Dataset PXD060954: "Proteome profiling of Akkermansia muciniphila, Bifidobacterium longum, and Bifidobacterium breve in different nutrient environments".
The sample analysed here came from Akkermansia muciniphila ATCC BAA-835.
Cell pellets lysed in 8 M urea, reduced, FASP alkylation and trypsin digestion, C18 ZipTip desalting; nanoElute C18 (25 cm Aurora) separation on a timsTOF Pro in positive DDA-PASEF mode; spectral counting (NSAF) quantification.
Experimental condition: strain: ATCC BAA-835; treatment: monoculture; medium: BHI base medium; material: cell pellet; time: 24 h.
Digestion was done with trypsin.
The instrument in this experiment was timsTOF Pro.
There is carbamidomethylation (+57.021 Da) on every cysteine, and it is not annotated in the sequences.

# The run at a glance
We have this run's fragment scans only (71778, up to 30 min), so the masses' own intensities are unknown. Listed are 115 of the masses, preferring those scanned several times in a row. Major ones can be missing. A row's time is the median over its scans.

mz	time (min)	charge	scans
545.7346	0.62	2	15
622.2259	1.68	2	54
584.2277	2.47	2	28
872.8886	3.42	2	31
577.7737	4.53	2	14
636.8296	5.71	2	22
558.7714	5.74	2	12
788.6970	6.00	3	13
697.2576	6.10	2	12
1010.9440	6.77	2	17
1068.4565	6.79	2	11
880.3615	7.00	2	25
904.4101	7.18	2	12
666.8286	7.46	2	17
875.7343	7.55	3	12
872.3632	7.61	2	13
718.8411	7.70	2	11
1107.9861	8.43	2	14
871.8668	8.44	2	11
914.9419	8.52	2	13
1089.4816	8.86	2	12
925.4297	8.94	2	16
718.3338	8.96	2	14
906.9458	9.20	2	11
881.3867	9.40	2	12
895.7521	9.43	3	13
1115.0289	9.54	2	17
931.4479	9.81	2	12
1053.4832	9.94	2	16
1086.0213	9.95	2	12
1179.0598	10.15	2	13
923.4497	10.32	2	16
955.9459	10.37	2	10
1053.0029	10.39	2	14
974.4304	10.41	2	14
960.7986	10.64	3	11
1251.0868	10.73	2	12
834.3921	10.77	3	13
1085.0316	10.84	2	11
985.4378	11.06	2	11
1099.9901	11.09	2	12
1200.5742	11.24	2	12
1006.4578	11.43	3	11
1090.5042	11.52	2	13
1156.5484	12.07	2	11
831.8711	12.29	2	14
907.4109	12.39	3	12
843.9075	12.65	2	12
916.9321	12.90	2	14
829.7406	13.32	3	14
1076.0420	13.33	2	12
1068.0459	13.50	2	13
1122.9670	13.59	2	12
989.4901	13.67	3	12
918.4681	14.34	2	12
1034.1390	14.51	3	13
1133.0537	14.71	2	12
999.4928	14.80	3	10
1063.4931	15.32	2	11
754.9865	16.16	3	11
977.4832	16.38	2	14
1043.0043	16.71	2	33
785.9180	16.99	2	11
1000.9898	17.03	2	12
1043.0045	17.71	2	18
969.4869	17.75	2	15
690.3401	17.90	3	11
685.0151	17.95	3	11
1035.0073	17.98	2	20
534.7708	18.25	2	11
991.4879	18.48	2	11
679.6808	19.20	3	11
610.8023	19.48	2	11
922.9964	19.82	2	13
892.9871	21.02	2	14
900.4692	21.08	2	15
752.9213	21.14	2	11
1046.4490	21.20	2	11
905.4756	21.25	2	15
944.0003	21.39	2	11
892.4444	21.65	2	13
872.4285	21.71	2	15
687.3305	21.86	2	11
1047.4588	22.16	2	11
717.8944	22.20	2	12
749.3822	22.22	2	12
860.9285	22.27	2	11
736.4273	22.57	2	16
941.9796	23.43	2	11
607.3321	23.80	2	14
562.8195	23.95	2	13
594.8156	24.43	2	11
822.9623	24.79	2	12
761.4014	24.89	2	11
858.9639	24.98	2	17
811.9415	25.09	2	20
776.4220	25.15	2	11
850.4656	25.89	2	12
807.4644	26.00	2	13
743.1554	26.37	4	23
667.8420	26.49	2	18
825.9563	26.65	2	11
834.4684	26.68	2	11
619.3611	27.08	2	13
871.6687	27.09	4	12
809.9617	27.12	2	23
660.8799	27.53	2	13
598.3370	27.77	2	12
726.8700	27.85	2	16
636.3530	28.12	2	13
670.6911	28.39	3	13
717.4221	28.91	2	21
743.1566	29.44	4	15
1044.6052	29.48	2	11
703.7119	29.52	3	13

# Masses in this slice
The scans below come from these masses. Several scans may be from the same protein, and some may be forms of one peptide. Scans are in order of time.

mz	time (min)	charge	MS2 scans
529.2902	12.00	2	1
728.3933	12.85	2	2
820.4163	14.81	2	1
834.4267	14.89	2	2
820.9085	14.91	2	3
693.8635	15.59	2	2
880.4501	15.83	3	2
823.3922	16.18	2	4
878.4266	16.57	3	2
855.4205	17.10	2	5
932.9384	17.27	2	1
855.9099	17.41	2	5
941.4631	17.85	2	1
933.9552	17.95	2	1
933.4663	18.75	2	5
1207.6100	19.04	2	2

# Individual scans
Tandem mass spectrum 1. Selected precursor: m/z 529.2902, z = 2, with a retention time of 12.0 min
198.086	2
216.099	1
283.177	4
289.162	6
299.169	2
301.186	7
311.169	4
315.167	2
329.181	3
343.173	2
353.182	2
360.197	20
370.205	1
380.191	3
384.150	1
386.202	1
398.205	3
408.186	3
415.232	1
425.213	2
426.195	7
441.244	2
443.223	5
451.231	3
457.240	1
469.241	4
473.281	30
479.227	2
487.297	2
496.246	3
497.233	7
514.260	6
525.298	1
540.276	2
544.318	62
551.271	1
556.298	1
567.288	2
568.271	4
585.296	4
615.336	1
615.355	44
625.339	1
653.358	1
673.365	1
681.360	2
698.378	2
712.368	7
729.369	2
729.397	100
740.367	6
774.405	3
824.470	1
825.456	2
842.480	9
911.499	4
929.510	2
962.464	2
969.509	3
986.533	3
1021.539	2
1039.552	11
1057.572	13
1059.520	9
Likeliest peptide: AGSINAALAGGR, probability 99%
Fragment assignments:
y3 289.162
y4 360.197
y5 473.281
y6 544.318
y7 615.355
y8 729.397
y9 842.480
y10 929.510
y11 986.533
b3 216.099
b4 329.181
b5 443.223
b6 514.260
b7 585.296
b8 698.378
y4-NH3 343.173
y8-NH3 712.368
y9-NH3 825.456
y10-H2O 911.499
y11-NH3 969.509
b3-H2O 198.086
b4-H2O 311.169
b5-H2O 425.213
b5-NH3 426.195
b6-H2O 496.246
b6-NH3 497.233
b7-H2O 567.288
b7-NH3 568.271
b8-NH3 681.360
a4 301.186
parent 1057.572
INA internal 299.169
SIN internal 315.167
INAA internal 370.205
SINA internal 386.202

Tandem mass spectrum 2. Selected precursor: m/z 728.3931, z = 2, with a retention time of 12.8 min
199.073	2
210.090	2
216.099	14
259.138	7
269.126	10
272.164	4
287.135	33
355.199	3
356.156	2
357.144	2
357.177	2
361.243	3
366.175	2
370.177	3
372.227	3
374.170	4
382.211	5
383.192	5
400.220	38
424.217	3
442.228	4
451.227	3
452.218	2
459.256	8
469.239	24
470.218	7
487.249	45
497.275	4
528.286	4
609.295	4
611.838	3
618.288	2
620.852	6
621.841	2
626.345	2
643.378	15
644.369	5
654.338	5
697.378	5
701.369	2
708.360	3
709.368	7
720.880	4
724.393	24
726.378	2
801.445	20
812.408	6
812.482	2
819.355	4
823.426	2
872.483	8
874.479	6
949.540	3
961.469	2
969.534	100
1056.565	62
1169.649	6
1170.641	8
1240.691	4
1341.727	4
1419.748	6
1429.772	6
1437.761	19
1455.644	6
Likeliest peptide: NTALSPAASPNATLK, probability 99%
Fragment assignments:
y3 361.243
y6 643.378
y8 801.445
y9 872.483
y10 969.534
y11 1056.565
y12 1169.649
y13 1240.691
y13^2+ 620.852
y14 1341.727
b2 216.099
b3 287.135
b4 400.220
b5 487.249
b8 726.378
y6-NH3 626.345
y13-H2O^2+ 611.838
b2-NH3 199.073
b3-H2O 269.126
b4-H2O 382.211
b4-NH3 383.192
b5-H2O 469.239
b5-NH3 470.218
b8-H2O 708.360
a3 259.138
a4 372.227
a5 459.256
PAASP internal 424.217
PNATL internal 497.275

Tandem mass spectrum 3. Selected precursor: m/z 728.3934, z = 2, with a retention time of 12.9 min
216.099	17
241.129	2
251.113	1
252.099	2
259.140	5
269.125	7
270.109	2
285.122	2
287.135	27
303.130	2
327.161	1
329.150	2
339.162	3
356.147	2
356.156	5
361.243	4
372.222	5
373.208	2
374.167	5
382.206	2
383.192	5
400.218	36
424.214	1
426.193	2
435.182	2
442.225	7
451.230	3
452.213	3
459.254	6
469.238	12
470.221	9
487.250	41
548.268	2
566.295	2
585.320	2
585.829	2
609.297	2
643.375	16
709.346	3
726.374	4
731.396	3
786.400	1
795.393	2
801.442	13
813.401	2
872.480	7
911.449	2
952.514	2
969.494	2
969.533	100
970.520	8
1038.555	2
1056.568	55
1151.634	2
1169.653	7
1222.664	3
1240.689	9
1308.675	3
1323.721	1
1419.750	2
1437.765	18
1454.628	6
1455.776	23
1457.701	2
The same precursor as scan 2 and at about the same time. The peaks in common include scan 2's y3, y6, y8, y9, y10, y11, y12 and y13.
Likeliest peptide: NTALSPAASPNATLK, probability 99%
Fragment assignments:
y3 361.243
y6 643.375
y8 801.442
y9 872.480
y10 969.533
y11 1056.568
y12 1169.653
y12^2+ 585.320
y13 1240.689
b2 216.099
b3 287.135
b4 400.218
b5 487.250
b8 726.374
b9 813.401
y10-NH3 952.514
y11-H2O 1038.555
y12-H2O 1151.634
y13-H2O 1222.664
y14-H2O 1323.721
b3-H2O 269.125
b3-NH3 270.109
b4-H2O 382.206
b4-NH3 383.192
b5-H2O 469.238
b5-NH3 470.221
b6-H2O 566.295
b8-NH3 709.346
b9-H2O 795.393
a3 259.140
a4 372.222
a5 459.254
parent 1455.776
TALS internal 373.208

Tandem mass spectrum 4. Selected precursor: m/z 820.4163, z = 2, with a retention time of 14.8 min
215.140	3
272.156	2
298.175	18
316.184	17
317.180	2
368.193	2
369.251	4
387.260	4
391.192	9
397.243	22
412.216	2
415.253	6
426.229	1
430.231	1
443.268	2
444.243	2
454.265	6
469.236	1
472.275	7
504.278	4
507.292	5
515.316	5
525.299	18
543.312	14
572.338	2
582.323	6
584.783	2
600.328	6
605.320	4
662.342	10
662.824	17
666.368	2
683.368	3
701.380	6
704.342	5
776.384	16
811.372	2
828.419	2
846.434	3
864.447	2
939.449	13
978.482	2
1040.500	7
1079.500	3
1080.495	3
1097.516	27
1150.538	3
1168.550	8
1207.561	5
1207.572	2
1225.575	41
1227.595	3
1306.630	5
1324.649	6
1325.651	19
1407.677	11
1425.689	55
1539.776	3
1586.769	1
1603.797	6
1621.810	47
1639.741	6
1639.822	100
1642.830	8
Likeliest peptide: TLTVGAGTYNGTLTDR, probability 99%
Fragment assignments:
y3 391.192
y4 504.278
y5 605.320
y6 662.342
y7 776.384
y8 939.449
y9 1040.500
y10 1097.516
y11 1168.550
y11^2+ 584.783
y12 1225.575
y13 1324.649
y13^2+ 662.824
y14 1425.689
b2 215.140
b3 316.184
b4 415.253
b5 472.275
b6 543.312
b7 600.328
b8 701.380
b9 864.447
b10 978.482
y10-H2O 1079.500
y10-NH3 1080.495
y11-H2O 1150.538
y12-H2O 1207.572
y13-H2O 1306.630
y14-H2O 1407.677
y14-H2O^2+ 704.342
b3-H2O 298.175
b4-H2O 397.243
b5-H2O 454.265
b6-H2O 525.299
b7-H2O 582.323
b8-H2O 683.368
b9-H2O 846.434
a4 387.260
a6 515.316
a7 572.338
parent 1639.822

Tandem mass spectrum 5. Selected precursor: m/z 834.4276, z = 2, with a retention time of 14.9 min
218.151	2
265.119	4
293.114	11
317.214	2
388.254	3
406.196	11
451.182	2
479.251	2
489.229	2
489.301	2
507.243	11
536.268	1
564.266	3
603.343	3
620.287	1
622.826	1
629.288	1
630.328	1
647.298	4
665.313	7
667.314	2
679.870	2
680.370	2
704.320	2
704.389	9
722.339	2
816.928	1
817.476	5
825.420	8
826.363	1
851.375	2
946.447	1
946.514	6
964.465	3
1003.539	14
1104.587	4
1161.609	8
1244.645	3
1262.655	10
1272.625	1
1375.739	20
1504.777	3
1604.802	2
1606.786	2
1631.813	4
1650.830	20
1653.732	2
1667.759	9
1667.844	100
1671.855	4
Likeliest peptide: YELTGTGEITNTAVAK, probability 99%
Fragment assignments:
y2 218.151
y3 317.214
y4 388.254
y5 489.301
y6 603.343
y7 704.389
y8 817.476
y9 946.514
y10 1003.539
y11 1104.587
y12 1161.609
y13 1262.655
y14 1375.739
y15 1504.777
b2 293.114
b3 406.196
b4 507.243
b5 564.266
b6 665.313
b7 722.339
b8 851.375
b9 964.465
y13-H2O 1244.645
y13-H2O^2+ 622.826
b4-H2O 489.229
b6-H2O 647.298
b7-H2O 704.320
b9-H2O 946.447
a2 265.119
a4 479.251
a5 536.268
parent-H2O^2+ 825.420
parent 1667.844

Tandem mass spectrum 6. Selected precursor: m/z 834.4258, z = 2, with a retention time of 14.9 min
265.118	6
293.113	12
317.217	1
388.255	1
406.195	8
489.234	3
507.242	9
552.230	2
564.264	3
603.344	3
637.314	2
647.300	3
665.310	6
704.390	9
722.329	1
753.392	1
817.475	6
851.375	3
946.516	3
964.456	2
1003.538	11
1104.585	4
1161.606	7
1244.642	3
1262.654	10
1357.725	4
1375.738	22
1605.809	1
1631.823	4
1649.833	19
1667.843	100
The same precursor as scan 5 and at about the same time. Shared peaks include that scan's y7, y8, y9, y10, y11, y12, y13 and y14.
Likeliest peptide: YELTGTGEITNTAVAK, probability 99%
Fragment assignments:
y3 317.217
y4 388.255
y6 603.344
y7 704.390
y8 817.475
y9 946.516
y10 1003.538
y11 1104.585
y12 1161.606
y13 1262.654
y14 1375.738
b2 293.113
b3 406.195
b4 507.242
b5 564.264
b6 665.310
b7 722.329
b8 851.375
b9 964.456
y13-H2O 1244.642
y14-H2O 1357.725
b4-H2O 489.234
b6-H2O 647.300
a2 265.118
a6 637.314
parent 1667.843

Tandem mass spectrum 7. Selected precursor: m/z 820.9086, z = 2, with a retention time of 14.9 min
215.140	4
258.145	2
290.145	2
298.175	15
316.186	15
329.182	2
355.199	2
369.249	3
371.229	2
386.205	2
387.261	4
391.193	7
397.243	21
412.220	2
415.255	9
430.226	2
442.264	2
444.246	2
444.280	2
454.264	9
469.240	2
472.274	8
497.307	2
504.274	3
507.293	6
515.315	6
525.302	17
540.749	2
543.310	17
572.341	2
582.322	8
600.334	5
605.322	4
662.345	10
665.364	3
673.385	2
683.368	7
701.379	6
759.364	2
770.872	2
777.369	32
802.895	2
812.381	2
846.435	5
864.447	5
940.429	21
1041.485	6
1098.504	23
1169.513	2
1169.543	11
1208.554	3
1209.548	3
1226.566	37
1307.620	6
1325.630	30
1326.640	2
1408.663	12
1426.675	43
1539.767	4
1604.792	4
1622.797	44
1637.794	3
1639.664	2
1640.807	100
Compared with scan 4, this peptide measures about 0.98 Da heavier. Recurring here: that scan's b6, b7, b8, b9, y3, y4, y5 and y6. Shifted by that mass: scan 4's y7 to 777.369, y8 to 940.429, y9 to 1041.485, y10 to 1098.504, y11 to 1169.543.
Likeliest peptide: TLTVGAGTYN(+0.98)GTLTDR, probability 99%
Fragment assignments:
y2 290.145
y3 391.193
y4 504.274
y5 605.322
y6 662.345
y7 777.369
y8 940.429
y9 1041.485
y10 1098.504
y11 1169.543
y12 1226.566
y13 1325.630
y14 1426.675
y15 1539.767
b2 215.140
b3 316.186
b4 415.255
b5 472.274
b6 543.310
b7 600.334
b8 701.379
b9 864.447
y7-H2O 759.364
y10-H2O^2+ 540.749
y12-H2O 1208.554
y12-NH3 1209.548
y13-H2O 1307.620
y14-H2O 1408.663
b3-H2O 298.175
b4-H2O 397.243
b5-H2O 454.264
b6-H2O 525.302
b7-H2O 582.322
b8-H2O 683.368
b9-H2O 846.435
a4 387.261
a5 444.280
a6 515.315
a7 572.341
a8 673.385
parent 1640.807
TVG internal 258.145
TVGA internal 329.182
LTVG internal 371.229
y13 M+1 1326.640

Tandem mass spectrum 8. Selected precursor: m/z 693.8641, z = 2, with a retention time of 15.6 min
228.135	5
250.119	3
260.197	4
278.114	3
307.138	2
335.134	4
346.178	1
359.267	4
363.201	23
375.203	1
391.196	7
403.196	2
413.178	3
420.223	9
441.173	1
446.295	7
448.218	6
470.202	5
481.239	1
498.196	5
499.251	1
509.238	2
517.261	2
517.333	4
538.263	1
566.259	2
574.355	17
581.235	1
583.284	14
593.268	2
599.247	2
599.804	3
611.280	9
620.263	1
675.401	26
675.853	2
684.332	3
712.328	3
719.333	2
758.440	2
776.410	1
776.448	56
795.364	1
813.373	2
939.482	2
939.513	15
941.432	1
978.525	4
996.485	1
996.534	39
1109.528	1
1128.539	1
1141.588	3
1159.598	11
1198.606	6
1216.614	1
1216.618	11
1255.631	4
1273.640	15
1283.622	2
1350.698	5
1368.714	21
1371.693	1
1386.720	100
Likeliest peptide: LGGYGYTTGASVLK, probability 99%
Fragment assignments:
y2 260.197
y3 359.267
y4 446.295
y5 517.333
y6 574.355
y7 675.401
y8 776.448
y9 939.513
y10 996.534
y11 1159.598
y12 1216.618
y13 1273.640
b3 228.135
b4 391.196
b5 448.218
b6 611.280
b7 712.328
b8 813.373
b10 941.432
y8-H2O 758.440
y10-H2O 978.525
y11-H2O 1141.588
y12-H2O 1198.606
y12-H2O^2+ 599.804
y13-H2O 1255.631
b6-H2O 593.268
b8-H2O 795.364
b12-H2O 1109.528
a4 363.201
a5 420.223
a6 583.284
a7 684.332
parent 1386.720
GGY internal 278.114
GGYG internal 335.134
GYGY internal 441.173

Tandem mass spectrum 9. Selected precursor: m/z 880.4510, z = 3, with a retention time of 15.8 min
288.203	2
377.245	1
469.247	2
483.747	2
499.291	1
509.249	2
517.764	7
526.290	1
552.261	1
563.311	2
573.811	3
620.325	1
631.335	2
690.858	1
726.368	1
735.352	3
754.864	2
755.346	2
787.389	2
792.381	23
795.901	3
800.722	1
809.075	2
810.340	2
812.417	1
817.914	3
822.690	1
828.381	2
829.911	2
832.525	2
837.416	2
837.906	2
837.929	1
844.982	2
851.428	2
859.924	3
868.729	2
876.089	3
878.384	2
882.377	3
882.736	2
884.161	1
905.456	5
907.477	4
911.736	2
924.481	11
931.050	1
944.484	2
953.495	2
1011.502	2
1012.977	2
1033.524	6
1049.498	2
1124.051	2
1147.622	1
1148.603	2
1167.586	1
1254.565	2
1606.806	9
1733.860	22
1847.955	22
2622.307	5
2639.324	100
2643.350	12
Likeliest peptide: LTGSNSGHIVVQEGNLQIGN(+0.98)GTSSIR, probability 90%
Fragment assignments:
y2 288.203
y5 563.311
y6 620.325
y7 735.352
y8 792.381
y9 905.456
y10 1033.524
y11^2+ 573.811
y16^2+ 837.416
b10^2+ 483.747
b16 1606.806
b18 1847.955
b18^2+ 924.481
b19-NH3^2+ 944.484
b23-H2O^2+ 1124.051
b24-H2O^2+ 1167.586
parent 2639.324

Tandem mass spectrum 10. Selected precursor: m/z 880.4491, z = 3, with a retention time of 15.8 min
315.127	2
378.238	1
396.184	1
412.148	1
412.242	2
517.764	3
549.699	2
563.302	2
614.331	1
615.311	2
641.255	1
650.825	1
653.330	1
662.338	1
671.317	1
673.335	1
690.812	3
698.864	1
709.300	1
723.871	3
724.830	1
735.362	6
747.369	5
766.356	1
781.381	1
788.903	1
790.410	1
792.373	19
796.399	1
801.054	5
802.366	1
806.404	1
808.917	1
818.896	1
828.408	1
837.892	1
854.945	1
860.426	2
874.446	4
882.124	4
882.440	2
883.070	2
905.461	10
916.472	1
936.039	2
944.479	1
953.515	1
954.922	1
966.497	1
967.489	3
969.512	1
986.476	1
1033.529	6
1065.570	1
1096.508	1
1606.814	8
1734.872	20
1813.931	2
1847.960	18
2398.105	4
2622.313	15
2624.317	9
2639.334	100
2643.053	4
Same precursor as scan 9 and at about the same time. Recurring here: that scan's b16, b18, y7, y8, y9 and y10.
Likeliest peptide: LTGSNSGHIVVQEGNLQIGN(+0.98)GTSSIR, probability 75%
Fragment assignments:
y7 735.362
y8 792.373
y9 905.461
y10 1033.529
y14^2+ 723.871
b10 966.497
b11 1065.570
b15^2+ 747.369
b16 1606.814
b17 1734.872
b18 1847.960
y13-NH3^2+ 650.825
y16-H2O^2+ 828.408
b13-NH3^2+ 653.330
b19-NH3^2+ 944.479
parent-H2O^3+ 874.446
parent 2639.334
QEG internal 315.127

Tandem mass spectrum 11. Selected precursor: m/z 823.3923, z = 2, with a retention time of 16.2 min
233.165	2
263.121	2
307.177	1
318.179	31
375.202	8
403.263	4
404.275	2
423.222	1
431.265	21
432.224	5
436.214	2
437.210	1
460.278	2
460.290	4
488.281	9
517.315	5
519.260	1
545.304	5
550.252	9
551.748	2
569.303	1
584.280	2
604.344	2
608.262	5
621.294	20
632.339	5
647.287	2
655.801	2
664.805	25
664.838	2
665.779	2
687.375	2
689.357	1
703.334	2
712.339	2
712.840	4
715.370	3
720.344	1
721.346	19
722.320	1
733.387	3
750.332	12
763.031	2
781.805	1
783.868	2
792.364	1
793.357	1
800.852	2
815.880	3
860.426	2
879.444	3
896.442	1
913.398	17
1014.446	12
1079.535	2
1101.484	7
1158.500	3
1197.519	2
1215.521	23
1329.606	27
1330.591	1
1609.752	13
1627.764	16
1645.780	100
Likeliest peptide: GFIIGGSTYEANSSSR, probability 99%
Fragment assignments:
y4 436.214
y5 550.252
y6 621.294
y7 750.332
y8 913.398
y9 1014.446
y10 1101.484
y11 1158.500
y12 1215.521
y12^2+ 608.262
y13^2+ 664.805
y14^2+ 721.346
b3 318.179
b4 431.265
b5 488.281
b6 545.304
b7 632.339
b8 733.387
b9 896.442
y12-H2O 1197.519
y13-H2O^2+ 655.801
y14-H2O^2+ 712.339
y14-NH3^2+ 712.840
b8-H2O 715.370
a5 460.290
a6 517.315
a7 604.344
parent 1645.780

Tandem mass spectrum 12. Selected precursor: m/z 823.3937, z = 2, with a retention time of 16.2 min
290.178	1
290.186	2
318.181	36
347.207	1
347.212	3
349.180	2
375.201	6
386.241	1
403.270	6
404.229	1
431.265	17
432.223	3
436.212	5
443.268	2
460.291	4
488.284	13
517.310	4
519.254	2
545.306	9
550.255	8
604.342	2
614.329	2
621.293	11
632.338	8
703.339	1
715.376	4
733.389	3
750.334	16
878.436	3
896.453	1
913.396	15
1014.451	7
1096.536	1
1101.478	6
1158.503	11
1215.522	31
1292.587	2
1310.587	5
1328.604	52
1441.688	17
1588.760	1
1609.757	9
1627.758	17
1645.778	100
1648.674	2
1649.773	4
The same precursor as scan 11 and at about the same time. Shared peaks include that scan's y5, y6, y7, y8, y9, y10, y11 and y12.
Likeliest peptide: GFIIGGSTYEANSSSR, probability 99%
Fragment assignments:
y3 349.180
y4 436.212
y5 550.255
y6 621.293
y7 750.334
y8 913.396
y9 1014.451
y10 1101.478
y11 1158.503
y12 1215.522
y13 1328.604
y14 1441.688
y15 1588.760
b3 318.181
b4 431.265
b5 488.284
b6 545.306
b7 632.338
b8 733.389
b9 896.453
b11 1096.536
y13-H2O 1310.587
b7-H2O 614.329
b8-H2O 715.376
b9-H2O 878.436
a3 290.186
a4 403.270
a5 460.291
a6 517.310
a7 604.342
parent 1645.778

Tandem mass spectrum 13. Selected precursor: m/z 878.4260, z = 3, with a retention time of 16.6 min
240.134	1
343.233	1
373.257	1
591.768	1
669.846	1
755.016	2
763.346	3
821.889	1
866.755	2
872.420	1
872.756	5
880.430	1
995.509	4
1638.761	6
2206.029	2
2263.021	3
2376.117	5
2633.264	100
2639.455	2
Likeliest peptide: GSLIGGGTGCHNSVNNLDGSTYVVVR, probability 60%
Fragment assignments:
y3 373.257
y9 995.509
y21 2206.029
y22 2263.021
y23 2376.117
b16^2+ 763.346
b17 1638.761
b3-H2O 240.134
parent-H2O^3+ 872.420
parent-NH3^3+ 872.756
parent 2633.264

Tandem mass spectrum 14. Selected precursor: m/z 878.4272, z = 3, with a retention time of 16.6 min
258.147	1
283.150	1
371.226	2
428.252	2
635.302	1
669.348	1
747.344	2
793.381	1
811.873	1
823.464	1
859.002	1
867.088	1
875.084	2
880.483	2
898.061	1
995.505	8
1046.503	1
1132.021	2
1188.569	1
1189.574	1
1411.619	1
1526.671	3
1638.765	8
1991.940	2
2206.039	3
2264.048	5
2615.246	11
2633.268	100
Likeliest peptide: GSLIGGGTGCHNSVNNLDGSTYVVVR, probability 90%
Fragment assignments:
y7 823.464
y8 880.483
y9 995.505
y19^2+ 1046.503
y21 2206.039
y22^2+ 1132.021
y23^2+ 1188.569
b3 258.147
b4 371.226
b5 428.252
b15 1411.619
b17 1638.765
parent 2633.268

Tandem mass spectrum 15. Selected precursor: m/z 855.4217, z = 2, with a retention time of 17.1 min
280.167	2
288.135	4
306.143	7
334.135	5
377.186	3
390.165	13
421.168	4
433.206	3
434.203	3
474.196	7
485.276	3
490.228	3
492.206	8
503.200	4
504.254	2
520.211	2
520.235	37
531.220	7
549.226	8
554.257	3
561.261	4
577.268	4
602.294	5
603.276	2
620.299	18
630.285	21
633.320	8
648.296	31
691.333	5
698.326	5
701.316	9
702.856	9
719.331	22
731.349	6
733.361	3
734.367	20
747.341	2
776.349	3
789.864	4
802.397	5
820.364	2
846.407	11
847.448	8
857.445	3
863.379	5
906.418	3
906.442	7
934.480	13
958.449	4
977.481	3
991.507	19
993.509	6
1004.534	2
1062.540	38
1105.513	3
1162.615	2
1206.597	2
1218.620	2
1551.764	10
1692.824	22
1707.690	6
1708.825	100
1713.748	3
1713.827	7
Likeliest peptide: ASFADGVAGSITISDNGK, probability 99%
Fragment assignments:
y4 433.206
y5 520.235
y6 633.320
y7 734.367
y8 847.448
y9 934.480
y10 991.507
y11 1062.540
y13 1218.620
y15^2+ 702.856
y16 1551.764
b3 306.143
b4 377.186
b5 492.206
b6 549.226
b7 648.296
b8 719.331
b9 776.349
b10 863.379
y5-NH3 503.200
b3-H2O 288.135
b5-H2O 474.196
b6-H2O 531.220
b7-H2O 630.285
b8-H2O 701.316
b11-H2O 958.449
a7 620.299
a8 691.333
parent-H2O^2+ 846.407
SFAD internal 421.168

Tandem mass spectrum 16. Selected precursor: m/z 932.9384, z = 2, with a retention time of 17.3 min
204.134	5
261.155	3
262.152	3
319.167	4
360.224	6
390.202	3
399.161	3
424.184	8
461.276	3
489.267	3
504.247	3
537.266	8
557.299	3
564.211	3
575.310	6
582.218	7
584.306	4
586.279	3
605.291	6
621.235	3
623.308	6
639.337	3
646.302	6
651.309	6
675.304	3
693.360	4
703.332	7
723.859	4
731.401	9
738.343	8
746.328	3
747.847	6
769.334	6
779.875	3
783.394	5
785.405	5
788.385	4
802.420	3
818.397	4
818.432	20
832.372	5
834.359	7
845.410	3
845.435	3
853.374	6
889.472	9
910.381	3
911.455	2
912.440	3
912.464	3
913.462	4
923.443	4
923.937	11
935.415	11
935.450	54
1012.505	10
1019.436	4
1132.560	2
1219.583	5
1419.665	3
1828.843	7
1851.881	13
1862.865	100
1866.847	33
Likeliest peptide: EM(+15.99)GFTGTLTGAGSLTYSR, probability 90%
Fragment assignments:
y2 262.152
y5 639.337
y7 783.394
y9 911.455
y10 1012.505
b5 582.218
b8 853.374
b5-H2O 564.211
b6-H2O 621.235
parent-H2O^2+ 923.937

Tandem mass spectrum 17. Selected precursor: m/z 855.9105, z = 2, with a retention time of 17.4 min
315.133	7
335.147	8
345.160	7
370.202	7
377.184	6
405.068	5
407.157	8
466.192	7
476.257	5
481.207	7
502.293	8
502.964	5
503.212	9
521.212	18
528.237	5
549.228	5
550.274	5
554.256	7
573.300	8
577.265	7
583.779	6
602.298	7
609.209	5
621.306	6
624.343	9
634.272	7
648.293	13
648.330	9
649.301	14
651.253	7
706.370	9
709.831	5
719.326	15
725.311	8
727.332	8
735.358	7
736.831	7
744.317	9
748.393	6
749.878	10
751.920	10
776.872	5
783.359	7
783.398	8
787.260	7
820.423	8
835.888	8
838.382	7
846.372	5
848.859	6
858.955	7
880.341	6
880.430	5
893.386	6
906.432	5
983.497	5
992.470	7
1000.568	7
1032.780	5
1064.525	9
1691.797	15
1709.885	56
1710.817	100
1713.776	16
Against scan 15, the neutral mass is about 0.98 Da heavier. The peaks in common include scan 15's b4, b6, b7 and b8. Shifted by that mass: that scan's y5 to 521.212, y7 to 735.358, y10 to 992.470.
Likeliest peptide: ASFADGVAGSITISDN(+0.98)GK, probability 50%
Fragment assignments:
y5 521.212
y7 735.358
y10 992.470
y16^2+ 776.872
b4 377.184
b6 549.228
b7 648.293
b8 719.326
y5-H2O 503.212

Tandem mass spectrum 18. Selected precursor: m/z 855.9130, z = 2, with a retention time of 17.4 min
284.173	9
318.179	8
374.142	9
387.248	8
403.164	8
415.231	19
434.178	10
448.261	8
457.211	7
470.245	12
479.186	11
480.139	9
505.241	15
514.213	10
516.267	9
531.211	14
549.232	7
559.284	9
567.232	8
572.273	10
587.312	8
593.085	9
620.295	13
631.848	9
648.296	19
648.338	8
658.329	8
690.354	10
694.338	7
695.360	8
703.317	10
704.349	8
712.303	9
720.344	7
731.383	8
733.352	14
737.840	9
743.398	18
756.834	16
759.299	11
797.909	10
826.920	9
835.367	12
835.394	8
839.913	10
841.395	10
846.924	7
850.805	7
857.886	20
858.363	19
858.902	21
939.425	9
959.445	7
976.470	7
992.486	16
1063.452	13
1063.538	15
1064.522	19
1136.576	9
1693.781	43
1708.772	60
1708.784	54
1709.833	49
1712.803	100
Likeliest peptide: not identified

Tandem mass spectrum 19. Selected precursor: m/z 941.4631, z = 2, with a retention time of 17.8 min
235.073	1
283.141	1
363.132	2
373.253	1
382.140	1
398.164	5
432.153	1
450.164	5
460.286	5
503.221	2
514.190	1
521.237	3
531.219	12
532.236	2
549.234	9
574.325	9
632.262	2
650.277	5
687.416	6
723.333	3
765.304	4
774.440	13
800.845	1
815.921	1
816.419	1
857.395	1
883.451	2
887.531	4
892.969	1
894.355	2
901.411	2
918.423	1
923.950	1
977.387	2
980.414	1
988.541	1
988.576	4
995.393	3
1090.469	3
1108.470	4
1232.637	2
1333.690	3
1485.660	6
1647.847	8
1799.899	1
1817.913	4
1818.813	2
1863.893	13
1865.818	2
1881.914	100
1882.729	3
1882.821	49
Likeliest peptide: SM(+15.99)QSVTDETISLNSVVR, probability 99%
Fragment assignments:
y3 373.253
y4 460.286
y5 574.325
y6 687.416
y7 774.440
y8 887.531
y9 988.576
y11 1232.637
y12 1333.690
y15 1647.847
b2 235.073
b3 363.132
b4 450.164
b5 549.234
b6 650.277
b7 765.304
b8 894.355
b9 995.393
b10 1108.470
y15-NH3^2+ 815.921
b4-H2O 432.153
b5-H2O 531.219
b6-H2O 632.262
b9-H2O 977.387
b10-H2O 1090.469
a5 521.237
parent 1881.914
y15-NH3^2+ M+1 816.419

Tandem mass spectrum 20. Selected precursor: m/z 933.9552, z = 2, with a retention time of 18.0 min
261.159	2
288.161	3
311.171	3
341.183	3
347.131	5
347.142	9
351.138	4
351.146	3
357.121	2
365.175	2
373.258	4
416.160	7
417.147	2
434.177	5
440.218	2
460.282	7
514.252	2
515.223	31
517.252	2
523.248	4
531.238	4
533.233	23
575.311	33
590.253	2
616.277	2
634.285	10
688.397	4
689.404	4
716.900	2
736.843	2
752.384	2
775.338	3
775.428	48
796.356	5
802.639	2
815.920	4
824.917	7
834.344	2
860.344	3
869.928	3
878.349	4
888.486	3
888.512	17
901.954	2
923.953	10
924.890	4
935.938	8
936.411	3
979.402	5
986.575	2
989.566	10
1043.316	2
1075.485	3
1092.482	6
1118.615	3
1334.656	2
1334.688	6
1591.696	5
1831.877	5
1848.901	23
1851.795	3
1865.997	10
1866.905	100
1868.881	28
Likeliest peptide: SMQSVTDETISLN(+0.98)SVVR, probability 99%
Fragment assignments:
y3 373.258
y4 460.282
y5 575.311
y6 688.397
y7 775.428
y8 888.512
y9 989.566
y10 1118.615
y12 1334.688
y15^2+ 824.917
b3 347.142
b4 434.177
b5 533.233
b6 634.285
b8 878.349
b9 979.402
b10 1092.482
y14-NH3^2+ 752.384
y15-H2O^2+ 815.920
b4-H2O 416.160
b4-NH3 417.147
b5-H2O 515.223
b6-H2O 616.277
b8-H2O 860.344
parent 1866.905

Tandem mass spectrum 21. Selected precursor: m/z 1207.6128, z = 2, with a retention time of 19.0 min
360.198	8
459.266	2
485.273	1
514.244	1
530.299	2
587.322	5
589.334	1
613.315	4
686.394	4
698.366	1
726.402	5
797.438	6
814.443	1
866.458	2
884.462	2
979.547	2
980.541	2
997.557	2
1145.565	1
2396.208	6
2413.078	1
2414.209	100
Likeliest peptide: VLGDVEIASLDGTENSQVGAVGGAR, probability 90%
Fragment assignments:
y4 360.198
y5 459.266
y6 530.299
y7 587.322
y8 686.394
y9 814.443
b6 613.315
b7 726.402
b8 797.438
b9 884.462
b10 997.557
b9-H2O 866.458
b10-H2O 979.547
parent 2414.209

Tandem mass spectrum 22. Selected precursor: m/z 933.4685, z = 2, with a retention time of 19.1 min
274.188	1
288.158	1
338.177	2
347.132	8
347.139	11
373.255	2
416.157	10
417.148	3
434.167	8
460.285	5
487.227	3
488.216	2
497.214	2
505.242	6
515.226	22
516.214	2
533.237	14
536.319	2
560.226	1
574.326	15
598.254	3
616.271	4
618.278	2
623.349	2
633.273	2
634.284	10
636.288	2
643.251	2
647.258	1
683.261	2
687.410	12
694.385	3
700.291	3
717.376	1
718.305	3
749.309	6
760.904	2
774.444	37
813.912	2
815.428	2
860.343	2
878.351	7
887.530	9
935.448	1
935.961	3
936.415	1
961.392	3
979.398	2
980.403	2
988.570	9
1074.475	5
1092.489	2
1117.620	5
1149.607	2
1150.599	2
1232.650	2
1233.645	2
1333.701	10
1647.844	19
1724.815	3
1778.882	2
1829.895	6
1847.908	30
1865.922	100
Against scan 20, this peptide measures about 0.97 Da lighter. Shared peaks include scan 20's b4, b5, b6, b8, b9, b10, y3 and y4. Shifted by that mass: that scan's y5 to 574.326, y6 to 687.410, y7 to 774.444, y8 to 887.530, y10 to 1117.620.
Likeliest peptide: SMQSVTDETISLNSVVR, probability 99%
Fragment assignments:
y2 274.188
y3 373.255
y4 460.285
y5 574.326
y6 687.410
y7 774.444
y8 887.530
y9 988.570
y10 1117.620
y11 1232.650
y12 1333.701
y15 1647.844
y16 1778.882
b3 347.139
b4 434.167
b5 533.237
b6 634.284
b7 749.309
b8 878.351
b9 979.398
b10 1092.489
y15-H2O^2+ 815.428
b4-H2O 416.157
b4-NH3 417.148
b5-H2O 515.226
b5-NH3 516.214
b6-H2O 616.271
b8-H2O 860.343
b9-H2O 961.392
b10-H2O 1074.475
a5 505.242
parent 1865.922
b9 M+1 980.403
y11 M+1 1233.645

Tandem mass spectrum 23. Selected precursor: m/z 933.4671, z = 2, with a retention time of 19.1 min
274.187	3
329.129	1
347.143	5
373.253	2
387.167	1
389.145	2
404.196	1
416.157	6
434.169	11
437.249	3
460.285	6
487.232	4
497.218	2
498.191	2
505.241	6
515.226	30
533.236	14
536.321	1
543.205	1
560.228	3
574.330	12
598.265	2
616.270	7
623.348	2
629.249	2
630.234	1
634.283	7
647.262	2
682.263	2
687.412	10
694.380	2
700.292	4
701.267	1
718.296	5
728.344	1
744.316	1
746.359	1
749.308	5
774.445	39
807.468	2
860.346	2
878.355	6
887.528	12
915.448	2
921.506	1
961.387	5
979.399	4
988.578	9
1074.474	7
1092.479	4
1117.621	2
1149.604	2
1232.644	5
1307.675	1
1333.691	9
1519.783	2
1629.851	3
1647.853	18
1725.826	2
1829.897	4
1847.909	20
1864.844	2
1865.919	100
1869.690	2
The same precursor as scan 22 and at about the same time. Shared peaks include that scan's y6, y7, y8, y9, y10, y11, y12 and y15.
Likeliest peptide: SMQSVTDETISLNSVVR, probability 99%
Fragment assignments:
y2 274.187
y3 373.253
y4 460.285
y5 574.330
y6 687.412
y7 774.445
y8 887.528
y9 988.578
y10 1117.621
y11 1232.644
y12 1333.691
y14 1519.783
y15 1647.853
b4 434.169
b5 533.236
b6 634.283
b7 749.308
b8 878.355
b9 979.399
b10 1092.479
y15-H2O 1629.851
b3-H2O 329.129
b4-H2O 416.157
b5-H2O 515.226
b6-H2O 616.270
b8-H2O 860.346
b9-H2O 961.387
b10-H2O 1074.474
a5 505.241
parent 1865.919

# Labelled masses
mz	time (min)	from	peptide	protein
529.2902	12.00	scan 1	AGSINAALAGGR	Outer membrane autotransporter barrel domain protein (B2ULH1)
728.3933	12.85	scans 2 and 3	NTALSPAASPNATLK	Outer membrane autotransporter barrel domain protein (B2ULH1)
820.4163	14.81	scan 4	TLTVGAGTYNGTLTDR	Outer membrane autotransporter barrel domain protein (B2ULH1)
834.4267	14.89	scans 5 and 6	YELTGTGEITNTAVAK	Outer membrane autotransporter barrel domain protein (B2ULH1)
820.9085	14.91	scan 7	TLTVGAGTYN(+0.98)GTLTDR	Outer membrane autotransporter barrel domain protein (B2ULH1)
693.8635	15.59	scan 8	LGGYGYTTGASVLK	Outer membrane autotransporter barrel domain protein (B2ULH1)
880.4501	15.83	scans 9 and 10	LTGSNSGHIVVQEGNLQIGN(+0.98)GTSSIR	Outer membrane autotransporter barrel domain protein (B2ULH1)
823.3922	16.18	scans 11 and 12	GFIIGGSTYEANSSSR	Outer membrane autotransporter barrel domain protein (B2ULH1)
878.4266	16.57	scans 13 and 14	GSLIGGGTGCHNSVNNLDGSTYVVVR	Outer membrane autotransporter barrel domain protein (B2ULH1)
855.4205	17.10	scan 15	ASFADGVAGSITISDNGK	Outer membrane autotransporter barrel domain protein (B2ULH1)
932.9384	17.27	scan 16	EM(+15.99)GFTGTLTGAGSLTYSR	Outer membrane autotransporter barrel domain protein (B2ULH1)
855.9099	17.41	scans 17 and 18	ASFADGVAGSITISDN(+0.98)GK (uncertain)	Outer membrane autotransporter barrel domain protein (B2ULH1), if the peptide is right
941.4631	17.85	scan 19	SM(+15.99)QSVTDETISLNSVVR	Outer membrane autotransporter barrel domain protein (B2ULH1)
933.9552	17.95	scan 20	SMQSVTDETISLN(+0.98)SVVR	Outer membrane autotransporter barrel domain protein (B2ULH1)
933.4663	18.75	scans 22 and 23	SMQSVTDETISLNSVVR	Outer membrane autotransporter barrel domain protein (B2ULH1)
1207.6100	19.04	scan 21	VLGDVEIASLDGTENSQVGAVGGAR	Outer membrane autotransporter barrel domain protein (B2ULH1)

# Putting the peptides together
- Scans 1, 2, 3, 4, 5, 6, 7, 8, 9, 11, 12, 14, 15, 16, 19, 20, 21, 22 and 23: 12 peptides of Outer membrane autotransporter barrel domain protein (Amuc_1537, B2ULH1). These scans cover residues 152-165, 226-240, 434-445, 740-798, 1029-1046, 1120-1135, 1243-1268, 1352-1369 and 1434-1474 of its 3152 residues. Scans 10, 13 and 17 may belong here too.